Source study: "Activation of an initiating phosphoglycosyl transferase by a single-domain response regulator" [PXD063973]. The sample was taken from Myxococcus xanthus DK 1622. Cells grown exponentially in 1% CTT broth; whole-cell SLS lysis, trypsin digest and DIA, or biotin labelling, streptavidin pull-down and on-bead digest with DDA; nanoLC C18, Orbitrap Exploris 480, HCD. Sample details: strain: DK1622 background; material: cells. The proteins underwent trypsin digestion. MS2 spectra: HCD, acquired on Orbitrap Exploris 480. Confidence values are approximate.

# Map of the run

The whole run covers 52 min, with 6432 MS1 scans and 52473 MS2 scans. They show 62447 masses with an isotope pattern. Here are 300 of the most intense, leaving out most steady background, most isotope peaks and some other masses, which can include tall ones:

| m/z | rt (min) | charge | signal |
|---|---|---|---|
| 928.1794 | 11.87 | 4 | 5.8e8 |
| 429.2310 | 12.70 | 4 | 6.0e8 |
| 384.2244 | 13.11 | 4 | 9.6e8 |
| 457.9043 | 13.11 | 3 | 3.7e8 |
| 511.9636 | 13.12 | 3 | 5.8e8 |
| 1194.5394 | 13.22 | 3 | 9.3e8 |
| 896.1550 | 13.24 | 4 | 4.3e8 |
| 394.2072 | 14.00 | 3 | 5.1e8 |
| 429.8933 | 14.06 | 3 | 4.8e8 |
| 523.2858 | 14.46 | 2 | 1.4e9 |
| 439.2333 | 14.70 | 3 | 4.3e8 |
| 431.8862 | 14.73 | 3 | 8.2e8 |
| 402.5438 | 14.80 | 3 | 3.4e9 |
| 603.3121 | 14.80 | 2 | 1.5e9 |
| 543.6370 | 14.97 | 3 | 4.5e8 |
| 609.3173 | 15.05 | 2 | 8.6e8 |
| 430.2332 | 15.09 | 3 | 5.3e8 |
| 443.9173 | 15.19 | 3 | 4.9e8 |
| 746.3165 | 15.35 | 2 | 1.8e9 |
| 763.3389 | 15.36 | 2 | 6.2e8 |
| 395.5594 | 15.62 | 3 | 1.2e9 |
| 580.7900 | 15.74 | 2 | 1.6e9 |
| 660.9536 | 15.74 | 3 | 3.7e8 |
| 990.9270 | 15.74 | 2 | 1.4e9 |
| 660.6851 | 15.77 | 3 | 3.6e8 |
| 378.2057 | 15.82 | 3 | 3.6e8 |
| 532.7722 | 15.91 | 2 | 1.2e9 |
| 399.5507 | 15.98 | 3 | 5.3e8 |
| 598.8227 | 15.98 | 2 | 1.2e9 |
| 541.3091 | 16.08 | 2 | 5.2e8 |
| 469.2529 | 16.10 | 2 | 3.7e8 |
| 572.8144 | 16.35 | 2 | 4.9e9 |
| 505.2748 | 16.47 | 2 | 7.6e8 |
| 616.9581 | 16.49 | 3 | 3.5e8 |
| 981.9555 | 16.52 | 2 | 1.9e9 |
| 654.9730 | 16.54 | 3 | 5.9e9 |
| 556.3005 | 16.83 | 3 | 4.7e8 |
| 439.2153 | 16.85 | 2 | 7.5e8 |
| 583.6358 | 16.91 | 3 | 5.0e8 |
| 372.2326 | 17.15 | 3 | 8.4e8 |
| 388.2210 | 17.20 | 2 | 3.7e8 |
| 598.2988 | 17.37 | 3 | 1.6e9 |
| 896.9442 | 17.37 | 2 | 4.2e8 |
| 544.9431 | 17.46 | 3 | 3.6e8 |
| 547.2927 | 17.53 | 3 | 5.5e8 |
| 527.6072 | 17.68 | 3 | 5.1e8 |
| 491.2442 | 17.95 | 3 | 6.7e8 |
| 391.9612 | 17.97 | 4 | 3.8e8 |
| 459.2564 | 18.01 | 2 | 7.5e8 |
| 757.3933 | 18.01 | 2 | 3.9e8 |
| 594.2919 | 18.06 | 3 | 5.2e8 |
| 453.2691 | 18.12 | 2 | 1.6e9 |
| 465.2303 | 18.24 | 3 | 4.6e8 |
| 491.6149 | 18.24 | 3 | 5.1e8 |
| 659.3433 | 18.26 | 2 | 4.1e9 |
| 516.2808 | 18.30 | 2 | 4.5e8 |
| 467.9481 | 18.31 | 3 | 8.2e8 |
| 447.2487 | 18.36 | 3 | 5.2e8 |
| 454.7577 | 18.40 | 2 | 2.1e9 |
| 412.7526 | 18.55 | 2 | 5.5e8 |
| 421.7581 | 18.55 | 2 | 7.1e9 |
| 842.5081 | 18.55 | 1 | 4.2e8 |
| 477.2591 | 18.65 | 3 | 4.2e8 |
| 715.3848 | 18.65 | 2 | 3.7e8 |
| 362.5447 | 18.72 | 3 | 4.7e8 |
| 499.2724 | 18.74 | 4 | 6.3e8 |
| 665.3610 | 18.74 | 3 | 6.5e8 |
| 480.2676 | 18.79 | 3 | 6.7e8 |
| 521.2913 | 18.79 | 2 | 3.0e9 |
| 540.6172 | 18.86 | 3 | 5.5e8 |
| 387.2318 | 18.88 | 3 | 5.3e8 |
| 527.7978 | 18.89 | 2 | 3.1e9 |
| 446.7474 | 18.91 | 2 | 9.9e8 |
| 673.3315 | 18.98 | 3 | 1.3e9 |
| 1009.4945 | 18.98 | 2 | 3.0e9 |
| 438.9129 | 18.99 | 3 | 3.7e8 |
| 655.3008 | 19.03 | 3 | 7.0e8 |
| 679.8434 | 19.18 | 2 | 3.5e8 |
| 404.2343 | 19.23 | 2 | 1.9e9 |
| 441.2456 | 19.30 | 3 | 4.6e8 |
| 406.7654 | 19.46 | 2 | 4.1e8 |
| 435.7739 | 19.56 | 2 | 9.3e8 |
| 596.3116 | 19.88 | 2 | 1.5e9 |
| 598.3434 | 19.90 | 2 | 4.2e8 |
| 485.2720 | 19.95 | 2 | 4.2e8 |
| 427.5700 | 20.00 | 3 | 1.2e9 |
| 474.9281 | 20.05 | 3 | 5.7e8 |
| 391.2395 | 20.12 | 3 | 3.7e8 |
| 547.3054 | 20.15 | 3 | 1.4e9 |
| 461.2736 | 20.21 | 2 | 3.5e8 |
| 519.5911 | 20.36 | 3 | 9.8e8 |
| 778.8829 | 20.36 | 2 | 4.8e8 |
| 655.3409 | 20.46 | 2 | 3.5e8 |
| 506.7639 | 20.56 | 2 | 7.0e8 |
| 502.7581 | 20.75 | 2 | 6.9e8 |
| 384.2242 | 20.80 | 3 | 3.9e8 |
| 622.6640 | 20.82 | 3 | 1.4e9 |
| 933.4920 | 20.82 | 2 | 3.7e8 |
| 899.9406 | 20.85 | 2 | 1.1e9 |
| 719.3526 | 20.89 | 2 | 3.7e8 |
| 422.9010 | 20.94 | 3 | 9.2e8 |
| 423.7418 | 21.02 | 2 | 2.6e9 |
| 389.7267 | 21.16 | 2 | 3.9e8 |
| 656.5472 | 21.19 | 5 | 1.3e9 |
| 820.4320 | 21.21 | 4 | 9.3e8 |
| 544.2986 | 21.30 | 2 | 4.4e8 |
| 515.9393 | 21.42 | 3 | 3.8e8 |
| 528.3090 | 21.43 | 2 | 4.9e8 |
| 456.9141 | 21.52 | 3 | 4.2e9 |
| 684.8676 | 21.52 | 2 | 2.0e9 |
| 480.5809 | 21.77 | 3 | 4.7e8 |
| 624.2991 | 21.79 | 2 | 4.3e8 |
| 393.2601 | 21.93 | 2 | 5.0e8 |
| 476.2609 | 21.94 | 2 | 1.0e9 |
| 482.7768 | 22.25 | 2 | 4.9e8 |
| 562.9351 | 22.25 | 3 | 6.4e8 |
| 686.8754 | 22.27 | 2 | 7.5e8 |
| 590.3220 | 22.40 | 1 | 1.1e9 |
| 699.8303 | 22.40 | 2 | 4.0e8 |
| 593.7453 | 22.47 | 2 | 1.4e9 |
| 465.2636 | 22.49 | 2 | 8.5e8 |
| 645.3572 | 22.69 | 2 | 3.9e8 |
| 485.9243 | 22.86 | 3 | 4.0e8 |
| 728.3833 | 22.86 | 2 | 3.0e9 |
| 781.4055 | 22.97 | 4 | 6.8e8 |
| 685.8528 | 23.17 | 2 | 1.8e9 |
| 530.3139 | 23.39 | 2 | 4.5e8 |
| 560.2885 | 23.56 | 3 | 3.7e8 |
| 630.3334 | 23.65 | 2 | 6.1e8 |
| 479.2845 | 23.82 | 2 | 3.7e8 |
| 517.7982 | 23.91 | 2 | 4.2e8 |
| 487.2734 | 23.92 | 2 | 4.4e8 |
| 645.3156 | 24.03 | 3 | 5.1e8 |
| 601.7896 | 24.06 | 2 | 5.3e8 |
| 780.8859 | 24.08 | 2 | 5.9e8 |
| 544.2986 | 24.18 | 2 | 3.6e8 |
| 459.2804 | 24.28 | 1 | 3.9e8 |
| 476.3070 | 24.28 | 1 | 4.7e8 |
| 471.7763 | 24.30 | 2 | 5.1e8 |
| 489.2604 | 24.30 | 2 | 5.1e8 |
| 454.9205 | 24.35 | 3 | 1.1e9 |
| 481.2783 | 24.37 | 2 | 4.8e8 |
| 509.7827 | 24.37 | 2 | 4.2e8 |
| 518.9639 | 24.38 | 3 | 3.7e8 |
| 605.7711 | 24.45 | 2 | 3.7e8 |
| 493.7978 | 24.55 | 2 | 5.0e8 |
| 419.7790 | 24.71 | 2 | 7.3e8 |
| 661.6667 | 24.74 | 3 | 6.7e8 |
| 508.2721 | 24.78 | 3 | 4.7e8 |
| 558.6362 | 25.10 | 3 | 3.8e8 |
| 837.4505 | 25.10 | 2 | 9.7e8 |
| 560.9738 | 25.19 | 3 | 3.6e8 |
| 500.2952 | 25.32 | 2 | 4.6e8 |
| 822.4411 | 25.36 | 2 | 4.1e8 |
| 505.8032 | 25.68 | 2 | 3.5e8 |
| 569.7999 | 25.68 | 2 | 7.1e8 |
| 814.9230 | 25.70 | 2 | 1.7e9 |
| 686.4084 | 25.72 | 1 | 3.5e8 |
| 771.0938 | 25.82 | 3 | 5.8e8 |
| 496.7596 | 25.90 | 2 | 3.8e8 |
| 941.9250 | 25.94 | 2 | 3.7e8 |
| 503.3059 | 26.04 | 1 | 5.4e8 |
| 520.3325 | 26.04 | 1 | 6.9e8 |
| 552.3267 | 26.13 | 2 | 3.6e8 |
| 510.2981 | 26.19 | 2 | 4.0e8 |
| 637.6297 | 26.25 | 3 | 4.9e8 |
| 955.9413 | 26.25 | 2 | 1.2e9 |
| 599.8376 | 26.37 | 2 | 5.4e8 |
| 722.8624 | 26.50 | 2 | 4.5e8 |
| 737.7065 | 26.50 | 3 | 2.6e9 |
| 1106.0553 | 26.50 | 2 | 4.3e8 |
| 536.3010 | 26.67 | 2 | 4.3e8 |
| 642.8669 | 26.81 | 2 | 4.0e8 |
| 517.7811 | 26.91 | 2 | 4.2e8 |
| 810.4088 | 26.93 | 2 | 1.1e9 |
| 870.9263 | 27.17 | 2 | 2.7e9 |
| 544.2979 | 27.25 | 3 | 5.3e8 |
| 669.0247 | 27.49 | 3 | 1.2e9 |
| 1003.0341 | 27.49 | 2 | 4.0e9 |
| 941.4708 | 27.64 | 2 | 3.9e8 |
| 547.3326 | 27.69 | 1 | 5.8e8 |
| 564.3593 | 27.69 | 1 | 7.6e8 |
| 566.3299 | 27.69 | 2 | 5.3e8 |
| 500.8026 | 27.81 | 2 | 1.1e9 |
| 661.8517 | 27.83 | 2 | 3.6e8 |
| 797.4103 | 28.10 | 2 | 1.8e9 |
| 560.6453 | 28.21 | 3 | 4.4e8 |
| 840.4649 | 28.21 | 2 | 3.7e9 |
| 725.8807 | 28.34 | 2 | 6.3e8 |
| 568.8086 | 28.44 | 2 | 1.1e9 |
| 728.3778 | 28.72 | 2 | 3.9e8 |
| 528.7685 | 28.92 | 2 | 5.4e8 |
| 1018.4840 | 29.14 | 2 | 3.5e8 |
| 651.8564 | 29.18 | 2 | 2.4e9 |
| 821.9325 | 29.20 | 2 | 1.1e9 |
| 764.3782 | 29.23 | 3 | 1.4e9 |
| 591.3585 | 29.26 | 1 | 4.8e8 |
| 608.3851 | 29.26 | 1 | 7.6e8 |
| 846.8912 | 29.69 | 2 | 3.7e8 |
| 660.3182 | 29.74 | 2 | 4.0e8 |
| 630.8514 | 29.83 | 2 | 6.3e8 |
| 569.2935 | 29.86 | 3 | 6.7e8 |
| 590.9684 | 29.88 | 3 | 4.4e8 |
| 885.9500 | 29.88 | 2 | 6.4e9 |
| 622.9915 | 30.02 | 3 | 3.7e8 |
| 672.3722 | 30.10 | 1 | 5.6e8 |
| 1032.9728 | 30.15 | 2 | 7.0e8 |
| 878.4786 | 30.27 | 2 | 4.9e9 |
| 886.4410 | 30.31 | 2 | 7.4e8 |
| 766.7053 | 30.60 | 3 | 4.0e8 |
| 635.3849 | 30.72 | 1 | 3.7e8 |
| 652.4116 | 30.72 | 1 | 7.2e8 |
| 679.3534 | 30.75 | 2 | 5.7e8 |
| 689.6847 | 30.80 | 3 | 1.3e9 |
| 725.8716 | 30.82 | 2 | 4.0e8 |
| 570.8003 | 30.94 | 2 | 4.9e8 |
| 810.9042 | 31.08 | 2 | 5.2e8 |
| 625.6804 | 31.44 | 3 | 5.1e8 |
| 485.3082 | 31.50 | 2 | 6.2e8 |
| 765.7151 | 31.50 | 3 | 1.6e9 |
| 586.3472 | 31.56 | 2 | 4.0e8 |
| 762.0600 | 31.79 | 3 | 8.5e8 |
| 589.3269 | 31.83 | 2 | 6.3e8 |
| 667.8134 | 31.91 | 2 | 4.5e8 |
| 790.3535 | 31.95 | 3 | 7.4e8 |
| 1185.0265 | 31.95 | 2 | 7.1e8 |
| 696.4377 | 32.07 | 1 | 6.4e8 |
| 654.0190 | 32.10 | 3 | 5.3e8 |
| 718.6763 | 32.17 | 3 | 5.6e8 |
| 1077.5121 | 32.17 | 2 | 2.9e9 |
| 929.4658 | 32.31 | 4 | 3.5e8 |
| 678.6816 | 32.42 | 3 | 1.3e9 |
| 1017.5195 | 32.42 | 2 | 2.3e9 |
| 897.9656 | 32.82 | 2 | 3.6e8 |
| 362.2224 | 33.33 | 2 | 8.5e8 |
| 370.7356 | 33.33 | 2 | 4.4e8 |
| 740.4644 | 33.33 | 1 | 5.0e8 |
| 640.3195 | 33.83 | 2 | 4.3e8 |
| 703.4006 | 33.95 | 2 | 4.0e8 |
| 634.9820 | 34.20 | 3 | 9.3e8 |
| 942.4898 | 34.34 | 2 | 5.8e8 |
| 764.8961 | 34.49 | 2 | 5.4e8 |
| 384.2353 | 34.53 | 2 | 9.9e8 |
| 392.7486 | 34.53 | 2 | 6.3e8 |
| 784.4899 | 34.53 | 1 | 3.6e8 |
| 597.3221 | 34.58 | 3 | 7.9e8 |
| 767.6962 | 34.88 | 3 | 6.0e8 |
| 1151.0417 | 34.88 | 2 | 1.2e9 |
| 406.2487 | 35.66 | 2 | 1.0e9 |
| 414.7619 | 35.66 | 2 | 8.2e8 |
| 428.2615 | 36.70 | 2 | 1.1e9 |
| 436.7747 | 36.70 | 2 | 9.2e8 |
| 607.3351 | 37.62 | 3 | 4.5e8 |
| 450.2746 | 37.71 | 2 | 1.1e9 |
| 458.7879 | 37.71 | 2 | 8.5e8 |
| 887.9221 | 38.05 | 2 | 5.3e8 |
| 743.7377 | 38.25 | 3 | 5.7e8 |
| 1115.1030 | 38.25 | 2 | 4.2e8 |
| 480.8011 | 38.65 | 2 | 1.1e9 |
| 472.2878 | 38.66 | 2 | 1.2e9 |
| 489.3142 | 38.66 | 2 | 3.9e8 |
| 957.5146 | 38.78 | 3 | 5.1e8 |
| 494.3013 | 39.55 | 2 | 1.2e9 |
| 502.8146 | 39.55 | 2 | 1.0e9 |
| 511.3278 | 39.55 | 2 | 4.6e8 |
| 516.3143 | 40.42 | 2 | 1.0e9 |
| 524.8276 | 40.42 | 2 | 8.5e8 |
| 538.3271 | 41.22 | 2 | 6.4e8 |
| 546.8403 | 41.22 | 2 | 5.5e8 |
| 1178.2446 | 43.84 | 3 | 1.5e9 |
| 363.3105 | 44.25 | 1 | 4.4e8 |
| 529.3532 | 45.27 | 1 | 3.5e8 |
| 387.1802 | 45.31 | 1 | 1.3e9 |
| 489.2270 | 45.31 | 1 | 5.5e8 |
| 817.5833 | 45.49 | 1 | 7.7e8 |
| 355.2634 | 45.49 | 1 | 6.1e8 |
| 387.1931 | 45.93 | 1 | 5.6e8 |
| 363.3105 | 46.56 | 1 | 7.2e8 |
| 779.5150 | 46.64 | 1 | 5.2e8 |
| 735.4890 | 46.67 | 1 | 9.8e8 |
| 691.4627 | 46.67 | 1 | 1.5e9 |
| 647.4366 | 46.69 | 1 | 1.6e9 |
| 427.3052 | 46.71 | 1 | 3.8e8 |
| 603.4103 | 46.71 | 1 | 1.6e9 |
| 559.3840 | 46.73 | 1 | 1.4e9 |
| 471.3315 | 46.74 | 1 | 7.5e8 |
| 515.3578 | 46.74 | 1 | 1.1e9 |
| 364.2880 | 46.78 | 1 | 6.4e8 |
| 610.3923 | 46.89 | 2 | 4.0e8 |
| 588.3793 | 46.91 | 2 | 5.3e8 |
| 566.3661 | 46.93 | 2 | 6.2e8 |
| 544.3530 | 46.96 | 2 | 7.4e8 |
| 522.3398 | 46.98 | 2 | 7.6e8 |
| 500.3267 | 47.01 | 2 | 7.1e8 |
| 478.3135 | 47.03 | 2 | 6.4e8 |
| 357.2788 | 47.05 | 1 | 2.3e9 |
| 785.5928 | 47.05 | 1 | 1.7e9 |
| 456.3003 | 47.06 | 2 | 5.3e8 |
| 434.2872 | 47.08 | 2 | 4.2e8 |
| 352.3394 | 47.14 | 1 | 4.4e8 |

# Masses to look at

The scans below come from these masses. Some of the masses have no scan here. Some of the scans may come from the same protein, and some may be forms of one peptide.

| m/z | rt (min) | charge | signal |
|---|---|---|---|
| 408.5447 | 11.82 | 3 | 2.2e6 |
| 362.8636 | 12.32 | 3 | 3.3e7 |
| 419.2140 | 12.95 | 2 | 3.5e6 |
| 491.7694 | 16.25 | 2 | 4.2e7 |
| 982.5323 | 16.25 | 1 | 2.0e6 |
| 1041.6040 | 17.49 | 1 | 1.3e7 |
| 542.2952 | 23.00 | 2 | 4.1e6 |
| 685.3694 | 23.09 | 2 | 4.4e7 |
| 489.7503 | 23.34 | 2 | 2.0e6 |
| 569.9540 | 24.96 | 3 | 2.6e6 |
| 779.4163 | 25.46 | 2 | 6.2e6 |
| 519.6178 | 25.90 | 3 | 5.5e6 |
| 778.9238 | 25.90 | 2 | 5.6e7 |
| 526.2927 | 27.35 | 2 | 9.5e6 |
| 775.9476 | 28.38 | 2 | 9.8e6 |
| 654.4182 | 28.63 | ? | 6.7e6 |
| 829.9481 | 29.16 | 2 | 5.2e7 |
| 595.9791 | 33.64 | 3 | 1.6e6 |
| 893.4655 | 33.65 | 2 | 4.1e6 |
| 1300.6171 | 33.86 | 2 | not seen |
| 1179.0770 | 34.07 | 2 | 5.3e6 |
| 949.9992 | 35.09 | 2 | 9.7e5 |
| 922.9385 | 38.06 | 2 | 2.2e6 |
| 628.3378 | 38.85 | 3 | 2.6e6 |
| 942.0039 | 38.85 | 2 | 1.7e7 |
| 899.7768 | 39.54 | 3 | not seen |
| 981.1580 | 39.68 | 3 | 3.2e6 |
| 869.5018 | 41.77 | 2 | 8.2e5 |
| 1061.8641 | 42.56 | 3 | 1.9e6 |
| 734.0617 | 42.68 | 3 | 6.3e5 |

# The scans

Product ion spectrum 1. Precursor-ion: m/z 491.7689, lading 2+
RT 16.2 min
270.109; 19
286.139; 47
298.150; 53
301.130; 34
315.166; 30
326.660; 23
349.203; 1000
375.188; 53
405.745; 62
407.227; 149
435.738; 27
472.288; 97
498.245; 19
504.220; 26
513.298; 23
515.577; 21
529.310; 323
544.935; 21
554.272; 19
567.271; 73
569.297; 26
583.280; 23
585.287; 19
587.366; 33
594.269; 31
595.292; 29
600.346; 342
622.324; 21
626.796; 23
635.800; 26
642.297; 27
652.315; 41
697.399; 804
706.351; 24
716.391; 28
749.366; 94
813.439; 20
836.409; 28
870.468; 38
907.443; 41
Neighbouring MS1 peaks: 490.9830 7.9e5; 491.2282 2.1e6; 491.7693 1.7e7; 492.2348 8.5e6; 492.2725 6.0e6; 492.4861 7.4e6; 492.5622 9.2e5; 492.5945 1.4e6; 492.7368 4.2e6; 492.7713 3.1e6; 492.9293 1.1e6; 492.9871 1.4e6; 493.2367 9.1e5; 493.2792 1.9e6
Peptide candidates:
  GDLPAGPVTR, 99%
Protein: 5'-nucleotidase family protein (MXAN_2470, Q1D9I3)
Marked peaks: b3 = 286.139 | y7^2 = 349.203 | y8^2 = 405.745 | y4 = 472.288 | y5 = 529.310 | y6 = 600.346 | y7 = 697.399
Another precursor seems to contribute: AFSVQYHPEASPGPHDAR/4 at m/z 492.24, with y4 = 498.245 | y5 = 595.292 | y6 = 652.315 | y7 = 749.366 | y9 = 907.443

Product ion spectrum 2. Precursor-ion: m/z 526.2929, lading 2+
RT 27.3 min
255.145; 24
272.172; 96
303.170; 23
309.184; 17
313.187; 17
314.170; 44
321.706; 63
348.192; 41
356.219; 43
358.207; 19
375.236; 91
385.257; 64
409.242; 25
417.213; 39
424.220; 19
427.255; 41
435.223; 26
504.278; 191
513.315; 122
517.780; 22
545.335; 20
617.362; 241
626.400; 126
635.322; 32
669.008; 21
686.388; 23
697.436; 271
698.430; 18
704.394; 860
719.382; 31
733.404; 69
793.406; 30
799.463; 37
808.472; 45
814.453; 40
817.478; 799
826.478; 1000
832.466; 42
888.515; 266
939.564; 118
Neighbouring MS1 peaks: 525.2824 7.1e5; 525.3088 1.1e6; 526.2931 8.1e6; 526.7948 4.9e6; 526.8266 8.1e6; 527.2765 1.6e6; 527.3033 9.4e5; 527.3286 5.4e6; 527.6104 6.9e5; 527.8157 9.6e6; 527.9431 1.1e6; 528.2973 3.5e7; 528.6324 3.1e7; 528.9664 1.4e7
Peptide candidates:
  YALSLESLR, 99%
Protein: CheW-like domain-containing protein (MXAN_6030, Q1CZK8)
Marked peaks: y5^2 = 309.184 | b3 = 348.192 | y3-NH3 = 358.207 | y3 = 375.236 | y7^2 = 409.242 | b4-H2O = 417.213 | b4 = 435.223 | y4 = 504.278 | p-NH3^2 = 517.780 | y5 = 617.362 | y6-H2O = 686.388 | y6 = 704.394 | y7-H2O = 799.463 | y7 = 817.478 | y8 = 888.515
Another precursor seems to contribute: IIEALQLPR/2 at m/z 526.83, with y2 = 272.172 | b3 = 356.219 | y3 = 385.257 | b4 = 427.255 | y4 = 513.315 | y5 = 626.400 | y6 = 697.436 | y7 = 826.478 | y8 = 939.564

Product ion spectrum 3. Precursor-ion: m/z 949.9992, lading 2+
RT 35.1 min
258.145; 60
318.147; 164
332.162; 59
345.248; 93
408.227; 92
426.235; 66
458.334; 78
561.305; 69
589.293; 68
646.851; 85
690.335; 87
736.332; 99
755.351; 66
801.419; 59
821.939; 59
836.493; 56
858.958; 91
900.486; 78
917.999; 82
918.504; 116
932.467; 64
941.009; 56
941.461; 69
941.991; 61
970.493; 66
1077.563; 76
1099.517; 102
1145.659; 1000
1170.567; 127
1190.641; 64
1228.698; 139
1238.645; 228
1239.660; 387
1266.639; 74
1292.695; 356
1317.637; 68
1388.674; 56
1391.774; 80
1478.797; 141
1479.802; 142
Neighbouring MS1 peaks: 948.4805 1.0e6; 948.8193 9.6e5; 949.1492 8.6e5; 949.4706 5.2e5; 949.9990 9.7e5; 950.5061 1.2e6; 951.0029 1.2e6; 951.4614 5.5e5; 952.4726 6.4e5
Peptide candidates:
  GSIYSVM(ox)PFENSLLVVK, 90%
Protein: 5'-nucleotidase family protein (MXAN_2470, Q1D9I3)
Marked peaks: b3 = 258.145 | y3 = 345.248 | y4 = 458.334 | b6-H2O = 589.293 | y11^2 = 646.851 | b7-H2O = 736.332 | p-CH4SO^2 = 917.999 | p-CH4SO^2 M+1 = 918.504 | y10 = 1145.659 | y11-CH4SO = 1228.698 | y11 = 1292.695 | y12 = 1391.774 | y13 = 1478.797 | y13 M+1 = 1479.802

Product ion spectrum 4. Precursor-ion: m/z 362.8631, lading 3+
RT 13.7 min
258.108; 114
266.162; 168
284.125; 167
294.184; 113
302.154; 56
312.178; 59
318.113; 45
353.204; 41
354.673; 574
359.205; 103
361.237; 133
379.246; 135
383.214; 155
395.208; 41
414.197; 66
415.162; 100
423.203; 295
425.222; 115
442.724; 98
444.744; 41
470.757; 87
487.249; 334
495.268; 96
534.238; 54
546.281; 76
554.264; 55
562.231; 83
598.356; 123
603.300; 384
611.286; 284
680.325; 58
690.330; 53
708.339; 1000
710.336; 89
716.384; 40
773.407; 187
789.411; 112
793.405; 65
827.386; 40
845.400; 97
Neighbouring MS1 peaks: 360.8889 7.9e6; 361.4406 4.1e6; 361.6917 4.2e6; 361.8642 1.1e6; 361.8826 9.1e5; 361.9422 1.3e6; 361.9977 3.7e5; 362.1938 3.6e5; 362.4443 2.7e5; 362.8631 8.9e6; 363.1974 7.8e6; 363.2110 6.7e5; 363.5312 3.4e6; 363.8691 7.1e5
Peptide candidates:
  IAEGLGYAHR, 99%
Protein: Serine/threonine protein kinase (MXAN_7208, Q1CWA2)
Marked peaks: internal-AEG = 258.108 | y5^2 = 302.154 | y2 = 312.178 | y3 = 383.214 | y8-H2O^2 = 442.724 | y9^2 = 487.249 | y4 = 546.281 | y5 = 603.300 | y6 = 716.384 | y7 = 773.407
Another precursor seems to contribute: IKHPGEMFK/3 at m/z 362.86, with y2 = 294.184 | b3 = 379.246 | y3 = 425.222 | y4 = 554.264 | y5 = 611.286 | y6 = 708.339 | b7 = 793.405 | y7 = 845.400

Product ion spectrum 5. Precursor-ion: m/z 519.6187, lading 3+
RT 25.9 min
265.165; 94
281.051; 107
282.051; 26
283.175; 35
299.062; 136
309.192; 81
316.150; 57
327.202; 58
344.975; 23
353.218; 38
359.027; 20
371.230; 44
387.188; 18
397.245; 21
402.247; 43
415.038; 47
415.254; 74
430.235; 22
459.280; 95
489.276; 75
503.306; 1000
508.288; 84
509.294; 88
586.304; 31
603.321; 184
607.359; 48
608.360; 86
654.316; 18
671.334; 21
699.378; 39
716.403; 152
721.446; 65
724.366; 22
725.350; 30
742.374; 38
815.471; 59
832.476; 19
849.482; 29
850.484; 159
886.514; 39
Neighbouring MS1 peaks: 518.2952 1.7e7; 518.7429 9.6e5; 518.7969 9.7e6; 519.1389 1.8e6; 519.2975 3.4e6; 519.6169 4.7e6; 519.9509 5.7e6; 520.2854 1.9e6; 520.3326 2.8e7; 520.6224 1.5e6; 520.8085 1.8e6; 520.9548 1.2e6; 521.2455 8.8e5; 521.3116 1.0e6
Peptide candidates:
  NVLGTDAAVLNSGGIR, 90%
Protein: 5'-nucleotidase family protein (MXAN_2470, Q1D9I3)
Marked peaks: b3-H2O = 309.192 | b3 = 327.202 | internal-VLGT = 371.230 | internal-LGTD = 387.188 | y4 = 402.247 | y5 = 489.276 | y6 = 603.321 | b7-NH3 = 654.316 | b7 = 671.334 | y7-NH3 = 699.378 | y7 = 716.403 | b8-H2O = 724.366 | b8-NH3 = 725.350 | b8 = 742.374 | y8 = 815.471 | y9 = 886.514
Another precursor seems to contribute: SVELVGLYR/2 at m/z 518.30, with b3 = 316.150 | y4 = 508.288 | y5 = 607.359 | y7 = 849.482

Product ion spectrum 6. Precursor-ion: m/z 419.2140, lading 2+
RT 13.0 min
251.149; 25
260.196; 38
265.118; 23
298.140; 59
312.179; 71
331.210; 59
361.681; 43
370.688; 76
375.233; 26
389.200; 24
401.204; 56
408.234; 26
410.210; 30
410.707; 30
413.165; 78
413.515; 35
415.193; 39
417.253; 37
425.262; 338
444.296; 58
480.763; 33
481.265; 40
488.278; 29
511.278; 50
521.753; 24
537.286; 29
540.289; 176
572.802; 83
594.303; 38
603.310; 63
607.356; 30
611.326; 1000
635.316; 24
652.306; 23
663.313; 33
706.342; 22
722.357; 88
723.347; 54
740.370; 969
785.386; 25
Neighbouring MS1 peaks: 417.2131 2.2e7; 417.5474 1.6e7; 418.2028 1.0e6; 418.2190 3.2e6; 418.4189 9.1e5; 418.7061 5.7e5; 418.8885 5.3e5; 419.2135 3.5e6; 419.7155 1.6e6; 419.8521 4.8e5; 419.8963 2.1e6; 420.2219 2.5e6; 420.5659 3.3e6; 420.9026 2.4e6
Peptide candidates: no confident match

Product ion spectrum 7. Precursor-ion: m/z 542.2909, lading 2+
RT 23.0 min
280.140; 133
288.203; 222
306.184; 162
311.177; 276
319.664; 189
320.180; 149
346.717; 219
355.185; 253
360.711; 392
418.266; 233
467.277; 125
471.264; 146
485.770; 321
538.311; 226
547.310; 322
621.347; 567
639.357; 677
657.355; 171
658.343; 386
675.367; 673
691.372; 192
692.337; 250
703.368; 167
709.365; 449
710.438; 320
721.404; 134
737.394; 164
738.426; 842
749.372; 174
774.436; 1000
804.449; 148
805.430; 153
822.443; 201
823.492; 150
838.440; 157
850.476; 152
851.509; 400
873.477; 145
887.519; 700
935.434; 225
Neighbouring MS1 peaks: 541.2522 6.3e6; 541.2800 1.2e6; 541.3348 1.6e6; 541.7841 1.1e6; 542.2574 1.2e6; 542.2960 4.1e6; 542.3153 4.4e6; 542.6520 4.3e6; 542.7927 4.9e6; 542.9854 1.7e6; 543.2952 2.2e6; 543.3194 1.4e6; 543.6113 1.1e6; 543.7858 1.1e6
Peptide candidates:
  QLANPNALVSG, 80%
Protein: 5'-nucleotidase family protein (MXAN_2470, Q1D9I3), if the peptide is right
Marked peaks: y7-H2O = 639.357 | y7 = 657.355 | b7-NH3 = 692.337 | b7 = 709.365 | b8-H2O = 804.449 | b8-NH3 = 805.430 | b8 = 822.443

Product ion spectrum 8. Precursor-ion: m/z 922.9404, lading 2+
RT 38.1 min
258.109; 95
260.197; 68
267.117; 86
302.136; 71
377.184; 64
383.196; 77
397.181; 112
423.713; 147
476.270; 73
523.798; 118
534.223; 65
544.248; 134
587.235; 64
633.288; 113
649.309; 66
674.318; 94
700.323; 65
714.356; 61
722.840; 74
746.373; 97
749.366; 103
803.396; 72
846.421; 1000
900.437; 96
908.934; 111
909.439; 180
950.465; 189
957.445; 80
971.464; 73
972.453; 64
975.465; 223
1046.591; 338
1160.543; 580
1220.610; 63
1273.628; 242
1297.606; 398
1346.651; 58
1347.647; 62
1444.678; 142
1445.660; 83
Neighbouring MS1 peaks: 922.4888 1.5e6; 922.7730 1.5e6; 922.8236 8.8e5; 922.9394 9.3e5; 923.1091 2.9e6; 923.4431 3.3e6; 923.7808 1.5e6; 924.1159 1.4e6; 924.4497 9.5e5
Peptide candidates:
  EATVFPSEEDLFSAFR, 60%
Protein: Uracil-DNA glycosylase (ung, Q1DE97), if the peptide is right
Marked peaks: b3 = 302.136 | b4-H2O = 383.196 | y11^2 = 649.309 | y12^2 = 722.840 | y11 = 1297.606 | y12 = 1444.678
Another precursor seems to contribute: AEGFEVLGFPANNFLGQEPGSESEIK/3 at m/z 922.77, with b3 = 258.109 | y2 = 260.197 | y4 = 476.270 | b5 = 534.223 | b6 = 633.288 | b7 = 746.373 | y7 = 749.366 | b8 = 803.396 | y8 = 846.421 | b9 = 950.465 | y9 = 975.465 | y11 = 1160.543 | y12 = 1273.628

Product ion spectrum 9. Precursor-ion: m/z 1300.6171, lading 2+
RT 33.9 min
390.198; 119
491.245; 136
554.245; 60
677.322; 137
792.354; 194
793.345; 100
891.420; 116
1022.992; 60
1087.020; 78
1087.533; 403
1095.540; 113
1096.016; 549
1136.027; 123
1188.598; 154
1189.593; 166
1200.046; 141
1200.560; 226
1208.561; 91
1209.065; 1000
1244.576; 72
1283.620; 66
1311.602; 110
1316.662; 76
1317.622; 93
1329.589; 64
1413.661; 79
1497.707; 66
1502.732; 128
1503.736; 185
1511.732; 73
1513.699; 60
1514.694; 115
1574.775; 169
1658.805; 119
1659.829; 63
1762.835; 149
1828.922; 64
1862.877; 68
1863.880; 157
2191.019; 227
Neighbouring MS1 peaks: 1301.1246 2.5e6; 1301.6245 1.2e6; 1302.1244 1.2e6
Peptide candidates:
  LAPEPTETGMAWQTPVVDWTKDQ, 99%
Protein: 5'-nucleotidase family protein (MXAN_2470, Q1D9I3)
Marked peaks: y3 = 390.198 | y4 = 491.245 | internal-PEPTE = 554.245 | y5 = 677.322 | y6 = 792.354 | y7 = 891.420 | y9 = 1087.533 | y10 = 1188.598 | y10 M+1 = 1189.593 | y21-NH3^2 = 1200.046 | y21^2 = 1208.561 | y11 = 1316.662 | y12 = 1502.732 | y12 M+1 = 1503.736 | b14 = 1513.699 | y16 = 1862.877

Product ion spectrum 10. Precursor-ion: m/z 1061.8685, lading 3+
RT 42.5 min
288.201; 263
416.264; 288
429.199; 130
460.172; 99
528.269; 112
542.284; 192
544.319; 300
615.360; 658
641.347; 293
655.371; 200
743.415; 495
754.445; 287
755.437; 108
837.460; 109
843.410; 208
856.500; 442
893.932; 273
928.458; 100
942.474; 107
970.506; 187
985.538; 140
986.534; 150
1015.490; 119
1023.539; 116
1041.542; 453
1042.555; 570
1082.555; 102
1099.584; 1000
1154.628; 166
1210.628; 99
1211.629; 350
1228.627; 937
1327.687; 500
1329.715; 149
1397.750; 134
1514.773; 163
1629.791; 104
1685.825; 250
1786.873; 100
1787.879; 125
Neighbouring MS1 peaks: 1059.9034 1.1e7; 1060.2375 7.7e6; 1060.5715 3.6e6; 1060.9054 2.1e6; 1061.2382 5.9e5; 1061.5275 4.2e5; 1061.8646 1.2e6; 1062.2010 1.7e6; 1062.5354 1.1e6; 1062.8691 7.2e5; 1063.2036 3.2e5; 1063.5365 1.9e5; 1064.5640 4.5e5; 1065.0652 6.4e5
Peptide candidates:
  VAVEELLTDALGWTGN(deam)GEVEGGELQAQQLR, 90%
Protein: Uncharacterized protein (MXAN_6910, Q1CX49)
Marked peaks: y2 = 288.201 | y3 = 416.264 | internal-AVEE = 429.199 | b5 = 528.269 | y4 = 544.319 | y5 = 615.360 | b6 = 641.347 | y6 = 743.415 | b7 = 754.445 | b8-H2O = 837.460 | y16^2 = 843.410 | y7 = 856.500 | y17^2 = 893.932 | b9 = 970.506 | y8 = 985.538 | y8 M+1 = 986.534 | y19^2 = 1015.490 | b10-H2O = 1023.539 | b10 = 1041.542 | y9 = 1042.555 | y10-NH3 = 1082.555 | y10 = 1099.584 | b11 = 1154.628 | y11-H2O = 1210.628 | b12 = 1211.629 | y11 = 1228.627 | y12 = 1327.687 | b13 = 1397.750 | y16 = 1685.825 | y17 = 1786.873 | y17 M+1 = 1787.879

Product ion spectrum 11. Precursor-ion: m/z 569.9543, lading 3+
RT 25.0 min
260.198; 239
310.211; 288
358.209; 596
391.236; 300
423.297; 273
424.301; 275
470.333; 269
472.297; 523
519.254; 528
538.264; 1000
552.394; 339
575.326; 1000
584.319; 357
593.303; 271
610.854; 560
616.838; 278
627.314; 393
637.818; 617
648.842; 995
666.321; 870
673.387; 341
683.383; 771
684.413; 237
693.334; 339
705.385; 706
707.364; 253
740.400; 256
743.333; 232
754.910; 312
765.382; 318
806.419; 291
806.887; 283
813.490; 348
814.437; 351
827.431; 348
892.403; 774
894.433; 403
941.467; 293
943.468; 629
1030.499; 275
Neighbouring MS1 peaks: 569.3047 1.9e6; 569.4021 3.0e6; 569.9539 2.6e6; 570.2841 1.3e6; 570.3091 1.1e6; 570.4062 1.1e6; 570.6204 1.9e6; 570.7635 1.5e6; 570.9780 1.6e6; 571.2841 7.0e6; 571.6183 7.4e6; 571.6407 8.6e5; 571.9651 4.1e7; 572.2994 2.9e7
Peptide candidates:
  VRAEGAVMEVFTQDR, 90%
Protein: CheW-like domain-containing protein (MXAN_6030, Q1CZK8)
Marked peaks: y4 = 519.254 | b6 = 584.319 | y5 = 666.321 | b7 = 683.383 | y6 = 765.382 | b8 = 814.437 | y7 = 894.433 | b9 = 943.468

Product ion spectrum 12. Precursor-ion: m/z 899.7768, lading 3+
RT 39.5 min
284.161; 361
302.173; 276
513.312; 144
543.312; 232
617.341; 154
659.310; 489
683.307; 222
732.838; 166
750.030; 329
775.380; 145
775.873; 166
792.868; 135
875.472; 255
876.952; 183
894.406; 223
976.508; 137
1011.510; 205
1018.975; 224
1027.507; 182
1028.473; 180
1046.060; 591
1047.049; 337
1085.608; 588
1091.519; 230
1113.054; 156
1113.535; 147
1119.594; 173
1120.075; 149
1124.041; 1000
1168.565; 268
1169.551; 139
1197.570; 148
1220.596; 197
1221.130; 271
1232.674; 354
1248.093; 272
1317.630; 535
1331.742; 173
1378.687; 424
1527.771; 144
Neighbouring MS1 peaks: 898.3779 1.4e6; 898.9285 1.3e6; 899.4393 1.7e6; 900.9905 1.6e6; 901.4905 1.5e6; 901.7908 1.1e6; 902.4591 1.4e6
Peptide candidates: no reliable match

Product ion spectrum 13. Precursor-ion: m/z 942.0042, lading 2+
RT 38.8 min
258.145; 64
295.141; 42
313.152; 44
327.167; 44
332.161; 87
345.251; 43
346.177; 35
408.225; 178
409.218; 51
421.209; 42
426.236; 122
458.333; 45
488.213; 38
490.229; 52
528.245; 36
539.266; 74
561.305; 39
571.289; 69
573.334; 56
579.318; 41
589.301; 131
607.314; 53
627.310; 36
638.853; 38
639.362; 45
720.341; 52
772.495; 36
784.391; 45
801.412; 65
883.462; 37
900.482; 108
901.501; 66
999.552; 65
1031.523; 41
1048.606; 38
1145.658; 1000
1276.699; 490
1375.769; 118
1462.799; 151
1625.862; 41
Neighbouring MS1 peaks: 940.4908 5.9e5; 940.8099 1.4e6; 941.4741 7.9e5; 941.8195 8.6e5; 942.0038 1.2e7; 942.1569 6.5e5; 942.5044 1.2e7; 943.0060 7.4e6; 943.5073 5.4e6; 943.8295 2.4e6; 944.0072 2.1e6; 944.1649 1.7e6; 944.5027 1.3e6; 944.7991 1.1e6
Relative to scan 3, the neutral mass is about 15.99 Da lighter. The peaks in common include scan 3's b3, y3, y4 and y10. Moved by the same mass, divided by the ion's charge: that scan's y11 to 1276.699, y11^2 to 638.853, y12 to 1375.769, y13 to 1462.799.
Peptide candidates:
  GSIYSVMPFENSLLVVK, 99%
Protein: 5'-nucleotidase family protein (MXAN_2470, Q1D9I3)
Marked peaks: b3 = 258.145 | y3 = 345.251 | b4 = 421.209 | y4 = 458.333 | internal-PFEN = 488.213 | b5-H2O = 490.229 | y10^2 = 573.334 | a6 = 579.318 | b6-H2O = 589.301 | b6 = 607.314 | y11^2 = 638.853 | b7-H2O = 720.341 | y7 = 772.495 | y9 = 1048.606 | y10 = 1145.658 | y11 = 1276.699 | y12 = 1375.769 | y13 = 1462.799 | y14 = 1625.862

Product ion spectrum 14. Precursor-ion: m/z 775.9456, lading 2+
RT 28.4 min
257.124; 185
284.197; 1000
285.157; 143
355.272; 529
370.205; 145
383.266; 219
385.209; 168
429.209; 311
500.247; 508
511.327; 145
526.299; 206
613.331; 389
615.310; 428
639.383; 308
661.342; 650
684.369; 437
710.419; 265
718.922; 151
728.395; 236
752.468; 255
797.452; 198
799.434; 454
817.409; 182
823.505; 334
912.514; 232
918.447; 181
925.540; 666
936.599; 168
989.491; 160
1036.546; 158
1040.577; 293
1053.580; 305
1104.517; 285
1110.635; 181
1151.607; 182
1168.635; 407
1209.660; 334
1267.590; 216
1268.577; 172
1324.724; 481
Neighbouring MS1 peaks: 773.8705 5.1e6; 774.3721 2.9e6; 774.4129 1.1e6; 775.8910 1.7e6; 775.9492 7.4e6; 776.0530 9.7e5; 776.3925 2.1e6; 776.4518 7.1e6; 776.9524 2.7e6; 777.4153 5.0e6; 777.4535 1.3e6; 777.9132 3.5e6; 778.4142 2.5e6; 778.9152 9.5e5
Peptide candidates: no confident match
A peptide near this m/z would explain some peaks: GILYDATALEEAER/2 at m/z 775.89, with b3 = 284.197 | y7 = 817.409 | y8 = 918.447 | y9 = 989.491 | y10 = 1104.517

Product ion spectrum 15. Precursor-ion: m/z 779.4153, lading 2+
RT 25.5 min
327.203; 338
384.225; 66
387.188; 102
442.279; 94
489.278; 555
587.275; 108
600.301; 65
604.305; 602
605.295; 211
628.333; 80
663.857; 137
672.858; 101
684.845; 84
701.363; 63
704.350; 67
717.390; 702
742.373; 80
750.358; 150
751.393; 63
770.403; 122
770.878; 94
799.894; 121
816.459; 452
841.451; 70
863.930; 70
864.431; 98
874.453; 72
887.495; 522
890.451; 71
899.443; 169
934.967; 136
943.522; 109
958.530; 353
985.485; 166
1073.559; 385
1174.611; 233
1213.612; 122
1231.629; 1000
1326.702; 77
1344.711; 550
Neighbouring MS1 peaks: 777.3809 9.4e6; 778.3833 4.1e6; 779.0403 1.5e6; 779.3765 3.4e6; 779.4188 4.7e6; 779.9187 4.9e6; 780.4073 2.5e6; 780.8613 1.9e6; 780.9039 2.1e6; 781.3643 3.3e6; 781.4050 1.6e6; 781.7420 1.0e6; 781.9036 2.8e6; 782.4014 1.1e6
Against scan 5, the neutral mass is about 0.98 Da heavier. Shared peaks include that scan's b3, b8 and y5. Moved by the same mass: scan 5's y6 to 604.305, y7 to 717.390, y8 to 816.459, y9 to 887.495.
Peptide candidates:
  NVLGTDAAVLN(deam)SGGIR, 99%
Protein: 5'-nucleotidase family protein (MXAN_2470, Q1D9I3)
Marked peaks: b3 = 327.203 | b4 = 384.225 | internal-LGTD = 387.188 | y5 = 489.278 | y6-NH3 = 587.275 | b6 = 600.301 | y6 = 604.305 | y14-H2O^2 = 663.857 | y14^2 = 672.858 | y7 = 717.390 | b8 = 742.373 | p-H2O^2 = 770.403 | y8 = 816.459 | y9 = 887.495 | y10 = 958.530 | y11 = 1073.559 | y12 = 1174.611 | b13 = 1213.612 | y13 = 1231.629 | y14-H2O = 1326.702 | y14 = 1344.711

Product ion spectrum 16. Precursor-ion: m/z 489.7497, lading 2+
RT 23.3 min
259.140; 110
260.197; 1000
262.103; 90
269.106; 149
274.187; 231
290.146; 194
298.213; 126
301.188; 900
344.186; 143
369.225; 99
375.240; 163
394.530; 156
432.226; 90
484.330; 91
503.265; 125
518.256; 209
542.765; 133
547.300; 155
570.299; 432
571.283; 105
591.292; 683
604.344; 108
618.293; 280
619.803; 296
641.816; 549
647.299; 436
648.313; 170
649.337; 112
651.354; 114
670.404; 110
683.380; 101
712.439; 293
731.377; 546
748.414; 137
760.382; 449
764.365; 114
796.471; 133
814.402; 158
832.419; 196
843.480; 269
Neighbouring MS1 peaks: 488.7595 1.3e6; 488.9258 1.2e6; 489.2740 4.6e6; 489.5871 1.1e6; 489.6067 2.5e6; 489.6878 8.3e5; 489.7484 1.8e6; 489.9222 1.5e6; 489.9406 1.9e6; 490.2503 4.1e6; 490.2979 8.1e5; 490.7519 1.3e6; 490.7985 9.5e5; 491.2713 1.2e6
Peptide candidates:
  AFIELDDR, 85%
Protein: Serine/threonine protein kinase (MXAN_7208, Q1CWA2)
Marked peaks: y2 = 290.146 | y4 = 518.256 | y5 = 647.299 | y6 = 760.382

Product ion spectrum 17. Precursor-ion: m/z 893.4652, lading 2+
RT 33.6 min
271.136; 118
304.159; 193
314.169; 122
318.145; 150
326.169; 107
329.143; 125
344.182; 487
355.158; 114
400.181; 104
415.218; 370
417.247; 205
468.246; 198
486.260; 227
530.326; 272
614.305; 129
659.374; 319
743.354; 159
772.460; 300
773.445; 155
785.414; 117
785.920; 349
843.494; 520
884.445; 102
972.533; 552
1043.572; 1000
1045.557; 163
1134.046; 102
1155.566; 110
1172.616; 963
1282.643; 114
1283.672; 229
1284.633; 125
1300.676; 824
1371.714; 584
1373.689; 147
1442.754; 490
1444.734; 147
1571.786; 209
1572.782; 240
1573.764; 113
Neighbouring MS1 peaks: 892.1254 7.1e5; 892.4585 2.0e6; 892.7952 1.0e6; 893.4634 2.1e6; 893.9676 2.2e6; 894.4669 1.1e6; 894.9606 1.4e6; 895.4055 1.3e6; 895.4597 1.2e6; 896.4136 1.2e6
Peptide candidates:
  TLEAAQEAEALELLER, 99%
Protein: CheW-like domain-containing protein (MXAN_6030, Q1CZK8)
Marked peaks: y2 = 304.159 | internal-LEA = 314.169 | b3-H2O = 326.169 | internal-AQE = 329.143 | b3 = 344.182 | internal-EAAQ = 400.181 | b4 = 415.218 | y3 = 417.247 | b5-H2O = 468.246 | b5 = 486.260 | y4 = 530.326 | b6 = 614.305 | y5 = 659.374 | b7 = 743.354 | y6 = 772.460 | y7 = 843.494 | p-H2O^2 = 884.445 | y8 = 972.533 | y9 = 1043.572 | y10 = 1172.616 | y11-H2O = 1282.643 | y11-NH3 = 1283.672 | y11 = 1300.676 | y12 = 1371.714 | y13 = 1442.754 | y14 = 1571.786 | y14 M+1 = 1572.782

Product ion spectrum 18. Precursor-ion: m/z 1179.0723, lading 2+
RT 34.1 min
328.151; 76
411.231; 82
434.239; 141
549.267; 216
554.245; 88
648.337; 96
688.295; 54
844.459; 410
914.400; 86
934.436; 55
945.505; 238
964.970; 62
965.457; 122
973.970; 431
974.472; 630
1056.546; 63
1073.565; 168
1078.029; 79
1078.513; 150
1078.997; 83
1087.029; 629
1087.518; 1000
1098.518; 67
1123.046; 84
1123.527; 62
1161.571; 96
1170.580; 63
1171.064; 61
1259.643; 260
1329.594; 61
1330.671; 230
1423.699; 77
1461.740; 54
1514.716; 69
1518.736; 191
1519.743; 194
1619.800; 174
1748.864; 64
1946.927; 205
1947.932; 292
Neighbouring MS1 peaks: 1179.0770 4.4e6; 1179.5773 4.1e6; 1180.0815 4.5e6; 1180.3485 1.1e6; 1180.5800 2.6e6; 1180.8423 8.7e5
Against scan 9, the neutral mass is about 243.09 Da lighter. Moved by the same mass: that scan's y5 to 434.239 (y3 here), y6 to 549.267 (y4 here), y7 to 648.337 (y5 here), y9 to 844.459 (y7 here), y10 to 945.505 (y8 here).
Peptide candidates:
  LAPEPTETGMAWQTPVVDWTK, 99%
Protein: 5'-nucleotidase family protein (MXAN_2470, Q1D9I3)
Marked peaks: internal-EPT = 328.151 | b4 = 411.231 | y3 = 434.239 | y4 = 549.267 | internal-PEPTE = 554.245 | y5 = 648.337 | y7 = 844.459 | y8 = 945.505 | y17-H2O^2 = 964.970 | y17-NH3^2 = 965.457 | y17^2 = 973.970 | y17^2 M+1 = 974.472 | y9-NH3 = 1056.546 | y9 = 1073.565 | y19-H2O^2 = 1078.029 | y19-NH3^2 = 1078.513 | y19^2 = 1087.029 | b11 = 1098.518 | p-NH3^2 = 1170.580 | y10 = 1259.643 | y11 = 1330.671 | y12 = 1461.740 | y13 = 1518.736 | y13 M+1 = 1519.743 | y14 = 1619.800 | y15 = 1748.864 | y17 = 1946.927 | y17 M+1 = 1947.932

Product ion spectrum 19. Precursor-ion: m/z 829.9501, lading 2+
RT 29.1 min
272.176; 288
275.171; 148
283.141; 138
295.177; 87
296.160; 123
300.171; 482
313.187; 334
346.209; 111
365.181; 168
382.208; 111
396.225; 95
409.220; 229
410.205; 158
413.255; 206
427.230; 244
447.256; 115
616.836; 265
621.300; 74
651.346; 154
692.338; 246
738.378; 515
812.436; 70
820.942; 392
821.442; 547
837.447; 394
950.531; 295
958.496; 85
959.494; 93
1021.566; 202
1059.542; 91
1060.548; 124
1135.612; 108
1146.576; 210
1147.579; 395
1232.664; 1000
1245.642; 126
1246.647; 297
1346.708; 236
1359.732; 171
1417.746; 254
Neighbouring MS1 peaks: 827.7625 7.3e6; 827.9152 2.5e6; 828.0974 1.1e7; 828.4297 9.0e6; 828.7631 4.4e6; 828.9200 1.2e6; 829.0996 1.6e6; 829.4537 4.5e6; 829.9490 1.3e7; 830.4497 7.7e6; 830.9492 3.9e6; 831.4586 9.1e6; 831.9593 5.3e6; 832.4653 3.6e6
Peptide candidates:
  QLANPNALVSGFTAAGK, 99%
Protein: 5'-nucleotidase family protein (MXAN_2470, Q1D9I3)
Marked peaks: y3 = 275.171 | internal-ANP = 283.141 | b3-H2O = 295.177 | b3-NH3 = 296.160 | b3 = 313.187 | y4 = 346.209 | internal-LANP = 396.225 | b4-H2O = 409.220 | b4-NH3 = 410.205 | b4 = 427.230 | y5 = 447.256 | y13^2 = 616.836 | b6-NH3 = 621.300 | y7 = 651.346 | b7-NH3 = 692.338 | y8 = 738.378 | p-H2O^2 = 820.942 | p-H2O^2 M+1 = 821.442 | y9 = 837.447 | y10 = 950.531 | y11 = 1021.566 | y12 = 1135.612 | y13 = 1232.664 | y14 = 1346.708 | y15 = 1417.746

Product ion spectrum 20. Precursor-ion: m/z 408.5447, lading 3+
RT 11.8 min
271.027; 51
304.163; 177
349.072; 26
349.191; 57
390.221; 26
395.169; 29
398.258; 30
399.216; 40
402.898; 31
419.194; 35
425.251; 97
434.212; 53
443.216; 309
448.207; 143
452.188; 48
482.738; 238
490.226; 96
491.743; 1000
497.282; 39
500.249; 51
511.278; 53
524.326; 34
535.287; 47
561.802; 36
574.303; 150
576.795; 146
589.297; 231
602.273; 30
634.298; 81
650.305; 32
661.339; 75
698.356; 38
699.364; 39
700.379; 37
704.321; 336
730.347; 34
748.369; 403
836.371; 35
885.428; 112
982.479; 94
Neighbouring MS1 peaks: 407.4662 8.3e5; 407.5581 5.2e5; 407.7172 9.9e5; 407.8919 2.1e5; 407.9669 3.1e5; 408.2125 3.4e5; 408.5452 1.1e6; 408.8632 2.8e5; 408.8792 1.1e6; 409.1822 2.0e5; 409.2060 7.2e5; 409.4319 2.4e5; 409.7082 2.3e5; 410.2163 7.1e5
Peptide candidates:
  AGIPHSSPQMAK, 99%
Protein: 5'-nucleotidase family protein (MXAN_2470, Q1D9I3)
Marked peaks: y3 = 349.191 | y8-H2O^2 = 434.212 | y8^2 = 443.216 | y9-H2O^2 = 482.738 | y9^2 = 491.743 | y5 = 574.303 | y11^2 = 576.795 | internal-PHSSPQ = 634.298 | y6 = 661.339 | y7-H2O = 730.347 | y7 = 748.369 | y8 = 885.428 | y9 = 982.479

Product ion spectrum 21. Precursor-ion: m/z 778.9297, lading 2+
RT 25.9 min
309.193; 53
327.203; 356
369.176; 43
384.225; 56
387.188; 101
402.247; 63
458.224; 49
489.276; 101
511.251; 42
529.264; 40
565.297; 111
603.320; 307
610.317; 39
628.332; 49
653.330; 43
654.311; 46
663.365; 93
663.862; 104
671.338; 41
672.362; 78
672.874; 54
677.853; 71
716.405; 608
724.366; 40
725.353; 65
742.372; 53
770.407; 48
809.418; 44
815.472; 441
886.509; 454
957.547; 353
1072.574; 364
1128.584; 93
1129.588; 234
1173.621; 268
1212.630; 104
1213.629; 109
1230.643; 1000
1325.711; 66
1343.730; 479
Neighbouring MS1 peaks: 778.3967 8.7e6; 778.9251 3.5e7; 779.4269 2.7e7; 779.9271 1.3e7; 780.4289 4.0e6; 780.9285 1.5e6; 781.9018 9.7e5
The same neutral mass as scan 5, in a different charge state and at about the same time. Shared peaks include scan 5's b7, b8, y4, y5, y6, y7, y8 and y9.
Peptide candidates:
  NVLGTDAAVLNSGGIR, 90%
Protein: 5'-nucleotidase family protein (MXAN_2470, Q1D9I3)
Marked peaks: b3-H2O = 309.193 | b3 = 327.203 | b4 = 384.225 | internal-LGTD = 387.188 | y4 = 402.247 | y5 = 489.276 | y6 = 603.320 | b7-H2O = 653.330 | b7-NH3 = 654.311 | y14-H2O^2 = 663.365 | y14-H2O^2 M+1 = 663.862 | b7 = 671.338 | y14^2 = 672.362 | y7 = 716.405 | b8-H2O = 724.366 | b8-NH3 = 725.353 | b8 = 742.372 | p-NH3^2 = 770.407 | y8 = 815.472 | y9 = 886.509 | y10 = 957.547 | y11 = 1072.574 | y12 = 1173.621 | b13 = 1212.630 | b13 M+1 = 1213.629 | y13 = 1230.643 | y14-H2O = 1325.711 | y14 = 1343.730

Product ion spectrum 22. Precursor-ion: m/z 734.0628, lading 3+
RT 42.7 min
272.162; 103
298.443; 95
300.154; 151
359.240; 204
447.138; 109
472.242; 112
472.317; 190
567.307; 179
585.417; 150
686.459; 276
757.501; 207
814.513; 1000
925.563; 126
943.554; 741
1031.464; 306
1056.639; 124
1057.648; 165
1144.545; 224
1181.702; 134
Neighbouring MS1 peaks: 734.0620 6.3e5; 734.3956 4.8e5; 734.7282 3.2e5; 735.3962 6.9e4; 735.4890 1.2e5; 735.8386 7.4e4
Peptide candidates:
  TAVEALDSEDLLEGATLLIAR, 99%
Protein: Uncharacterized protein (MXAN_6910, Q1CX49)
Marked peaks: b3 = 272.162 | internal-AVE = 300.154 | y3 = 359.240 | internal-DSED = 447.138 | b5 = 472.242 | y4 = 472.317 | b6-H2O = 567.307 | y5 = 585.417 | y6 = 686.459 | y7 = 757.501 | y8 = 814.513 | y9-H2O = 925.563 | y9 = 943.554 | b10 = 1031.464 | y10 = 1056.639 | b11 = 1144.545

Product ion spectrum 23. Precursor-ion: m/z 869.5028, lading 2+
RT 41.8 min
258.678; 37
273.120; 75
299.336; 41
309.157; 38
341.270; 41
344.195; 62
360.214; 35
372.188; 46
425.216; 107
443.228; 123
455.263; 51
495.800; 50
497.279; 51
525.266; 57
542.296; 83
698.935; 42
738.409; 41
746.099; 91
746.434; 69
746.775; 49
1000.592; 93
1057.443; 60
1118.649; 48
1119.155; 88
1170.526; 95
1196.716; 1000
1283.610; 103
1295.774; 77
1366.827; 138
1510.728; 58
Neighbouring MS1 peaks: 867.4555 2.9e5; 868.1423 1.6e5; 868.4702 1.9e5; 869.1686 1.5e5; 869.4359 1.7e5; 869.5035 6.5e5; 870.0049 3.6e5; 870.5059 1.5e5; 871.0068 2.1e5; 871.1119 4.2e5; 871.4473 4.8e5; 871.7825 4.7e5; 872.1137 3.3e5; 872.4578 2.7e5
Peptide candidates:
  SQGVAVPVPVALFLGQR, 90%
Protein: Serine/threonine protein kinase (MXAN_7208, Q1CWA2)
Marked peaks: b3 = 273.120 | a4 = 344.195 | b4 = 372.188 | b5-H2O = 425.216 | b5 = 443.228 | b6-NH3 = 525.266 | b6 = 542.296 | b8 = 738.409 | y9 = 1000.592 | b12 = 1118.649 | y11 = 1196.716 | y12 = 1295.774 | y13 = 1366.827

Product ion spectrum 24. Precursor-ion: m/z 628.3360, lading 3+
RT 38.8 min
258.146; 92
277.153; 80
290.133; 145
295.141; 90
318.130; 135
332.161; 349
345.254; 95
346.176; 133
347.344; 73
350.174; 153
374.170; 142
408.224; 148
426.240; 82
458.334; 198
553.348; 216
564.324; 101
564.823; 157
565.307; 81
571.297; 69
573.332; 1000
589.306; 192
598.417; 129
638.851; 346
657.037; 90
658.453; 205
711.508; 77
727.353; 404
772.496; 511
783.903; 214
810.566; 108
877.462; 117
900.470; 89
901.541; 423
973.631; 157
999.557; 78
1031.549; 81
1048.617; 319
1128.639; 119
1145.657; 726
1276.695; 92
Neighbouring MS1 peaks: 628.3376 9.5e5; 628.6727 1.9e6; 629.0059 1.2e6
The same neutral mass as scan 13, at another charge and at about the same time. The peaks in common include scan 13's y3, y4, y7, y9, y10, y10^2, y11 and y11^2.
Peptide candidates:
  GSIYSVMPFENSLLVVK, 99%
Protein: 5'-nucleotidase family protein (MXAN_2470, Q1D9I3)
Marked peaks: b3 = 258.146 | internal-YSV-H2O = 332.161 | y3 = 345.254 | internal-YSV = 350.174 | internal-PFE = 374.170 | y4 = 458.334 | y10-H2O^2 = 564.324 | y10-NH3^2 = 564.823 | y10^2 = 573.332 | b6-H2O = 589.306 | y11^2 = 638.851 | y6 = 658.453 | y7 = 772.496 | y8 = 901.541 | y9 = 1048.617 | y10-NH3 = 1128.639 | y10 = 1145.657 | y11 = 1276.695

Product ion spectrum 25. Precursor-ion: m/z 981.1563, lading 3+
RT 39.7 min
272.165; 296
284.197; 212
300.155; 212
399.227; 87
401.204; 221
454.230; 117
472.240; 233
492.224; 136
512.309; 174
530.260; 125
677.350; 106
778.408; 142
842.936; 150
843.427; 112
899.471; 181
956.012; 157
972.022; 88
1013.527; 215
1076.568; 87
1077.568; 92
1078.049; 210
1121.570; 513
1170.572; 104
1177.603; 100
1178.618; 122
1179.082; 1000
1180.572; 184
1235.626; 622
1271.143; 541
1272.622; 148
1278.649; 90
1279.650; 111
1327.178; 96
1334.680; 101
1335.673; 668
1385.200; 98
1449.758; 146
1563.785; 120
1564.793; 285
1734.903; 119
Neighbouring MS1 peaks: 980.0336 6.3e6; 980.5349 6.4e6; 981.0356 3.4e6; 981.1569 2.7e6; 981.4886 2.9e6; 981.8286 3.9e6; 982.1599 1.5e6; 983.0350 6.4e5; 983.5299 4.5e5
Peptide candidates:
  TAVEALDSEDLLEGATLLIARDDEEPR, 99%
Protein: Uncharacterized protein (MXAN_6910, Q1CX49)
Marked peaks: b3 = 272.165 | internal-AVE = 300.155 | b4 = 401.204 | b5-H2O = 454.230 | b5 = 472.240 | y4 = 530.260 | y14^2 = 778.408 | y15^2 = 842.936 | y16^2 = 899.471 | y17^2 = 956.012 | y18^2 = 1013.527 | y19^2 = 1078.049 | y20^2 = 1121.570 | y21-NH3^2 = 1170.572 | y21^2 = 1179.082 | y22^2 = 1235.626 | b24^2 = 1271.143 | b25^2 = 1335.673 | y25^2 = 1385.200
Another precursor seems to contribute: IIGIDLGTTNSVVAIMEGR/2 at m/z 980.04, with b3 = 284.197 | y4 = 492.224 | b5 = 512.309 | y13 = 1334.680

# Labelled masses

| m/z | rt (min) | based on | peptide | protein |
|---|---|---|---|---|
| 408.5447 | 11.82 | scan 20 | AGIPHSSPQMAK | 5'-nucleotidase family protein (Q1D9I3) |
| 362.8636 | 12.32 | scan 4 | IAEGLGYAHR | Serine/threonine protein kinase (Q1CWA2) |
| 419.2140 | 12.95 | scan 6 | unknown | - |
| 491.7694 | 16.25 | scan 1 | GDLPAGPVTR | 5'-nucleotidase family protein (Q1D9I3) |
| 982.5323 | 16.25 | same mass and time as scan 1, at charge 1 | GDLPAGPVTR | 5'-nucleotidase family protein (Q1D9I3) |
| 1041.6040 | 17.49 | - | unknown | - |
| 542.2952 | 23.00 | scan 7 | QLANPNALVSG (uncertain) | 5'-nucleotidase family protein (Q1D9I3), if the peptide is right |
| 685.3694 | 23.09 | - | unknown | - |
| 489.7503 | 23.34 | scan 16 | AFIELDDR | Serine/threonine protein kinase (Q1CWA2) |
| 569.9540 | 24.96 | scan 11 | VRAEGAVMEVFTQDR | CheW-like domain-containing protein (Q1CZK8) |
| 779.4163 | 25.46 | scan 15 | NVLGTDAAVLN(deam)SGGIR | 5'-nucleotidase family protein (Q1D9I3) |
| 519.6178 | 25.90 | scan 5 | NVLGTDAAVLNSGGIR | 5'-nucleotidase family protein (Q1D9I3) |
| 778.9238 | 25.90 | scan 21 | NVLGTDAAVLNSGGIR | 5'-nucleotidase family protein (Q1D9I3) |
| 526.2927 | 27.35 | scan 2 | YALSLESLR | CheW-like domain-containing protein (Q1CZK8) |
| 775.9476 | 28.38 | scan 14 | unknown | - |
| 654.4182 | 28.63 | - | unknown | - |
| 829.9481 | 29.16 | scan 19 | QLANPNALVSGFTAAGK | 5'-nucleotidase family protein (Q1D9I3) |
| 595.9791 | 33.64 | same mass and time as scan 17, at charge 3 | TLEAAQEAEALELLER | CheW-like domain-containing protein (Q1CZK8) |
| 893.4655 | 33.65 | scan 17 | TLEAAQEAEALELLER | CheW-like domain-containing protein (Q1CZK8) |
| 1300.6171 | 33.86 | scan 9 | LAPEPTETGMAWQTPVVDWTKDQ | 5'-nucleotidase family protein (Q1D9I3) |
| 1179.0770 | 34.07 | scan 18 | LAPEPTETGMAWQTPVVDWTK | 5'-nucleotidase family protein (Q1D9I3) |
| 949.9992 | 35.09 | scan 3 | GSIYSVM(ox)PFENSLLVVK | 5'-nucleotidase family protein (Q1D9I3) |
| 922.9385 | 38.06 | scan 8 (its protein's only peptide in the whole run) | EATVFPSEEDLFSAFR (uncertain) | ung, if the peptide is right (rests on one peptide) |
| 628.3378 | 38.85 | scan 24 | GSIYSVMPFENSLLVVK | 5'-nucleotidase family protein (Q1D9I3) |
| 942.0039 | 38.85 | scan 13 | GSIYSVMPFENSLLVVK | 5'-nucleotidase family protein (Q1D9I3) |
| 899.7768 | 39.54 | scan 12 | unknown | - |
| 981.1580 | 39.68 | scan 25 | TAVEALDSEDLLEGATLLIARDDEEPR | Uncharacterized protein (Q1CX49) |
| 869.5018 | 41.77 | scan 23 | SQGVAVPVPVALFLGQR | Serine/threonine protein kinase (Q1CWA2) |
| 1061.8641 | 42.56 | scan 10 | VAVEELLTDALGWTGN(deam)GEVEGGELQAQQLR | Uncharacterized protein (Q1CX49) |
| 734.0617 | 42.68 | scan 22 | TAVEALDSEDLLEGATLLIAR | Uncharacterized protein (Q1CX49) |

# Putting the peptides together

- Scans 1, 3, 5, 9, 13, 15, 18, 19, 20, 21 and 24: 7 peptides of 5'-nucleotidase family protein (MXAN_2470, Q1D9I3). These scans cover residues 355-366, 374-416, 425-441 and 478-500 of its 513 residues. Scan 7 may belong here too.
- Scans 2, 11 and 17: 3 peptides of CheW-like domain-containing protein (MXAN_6030, Q1CZK8). These scans cover residues 7-22, 52-60 and 144-158 of its 182 residues.
- Scans 4, 16 and 23: 3 peptides of Serine/threonine protein kinase (MXAN_7208, Q1CWA2). These scans cover residues 112-138 and 636-643 of its 781 residues.
- Scans 10, 22 and 25: 3 peptides of Uncharacterized protein (MXAN_6910, Q1CX49). These scans cover residues 104-133 and 147-173 of its 180 residues.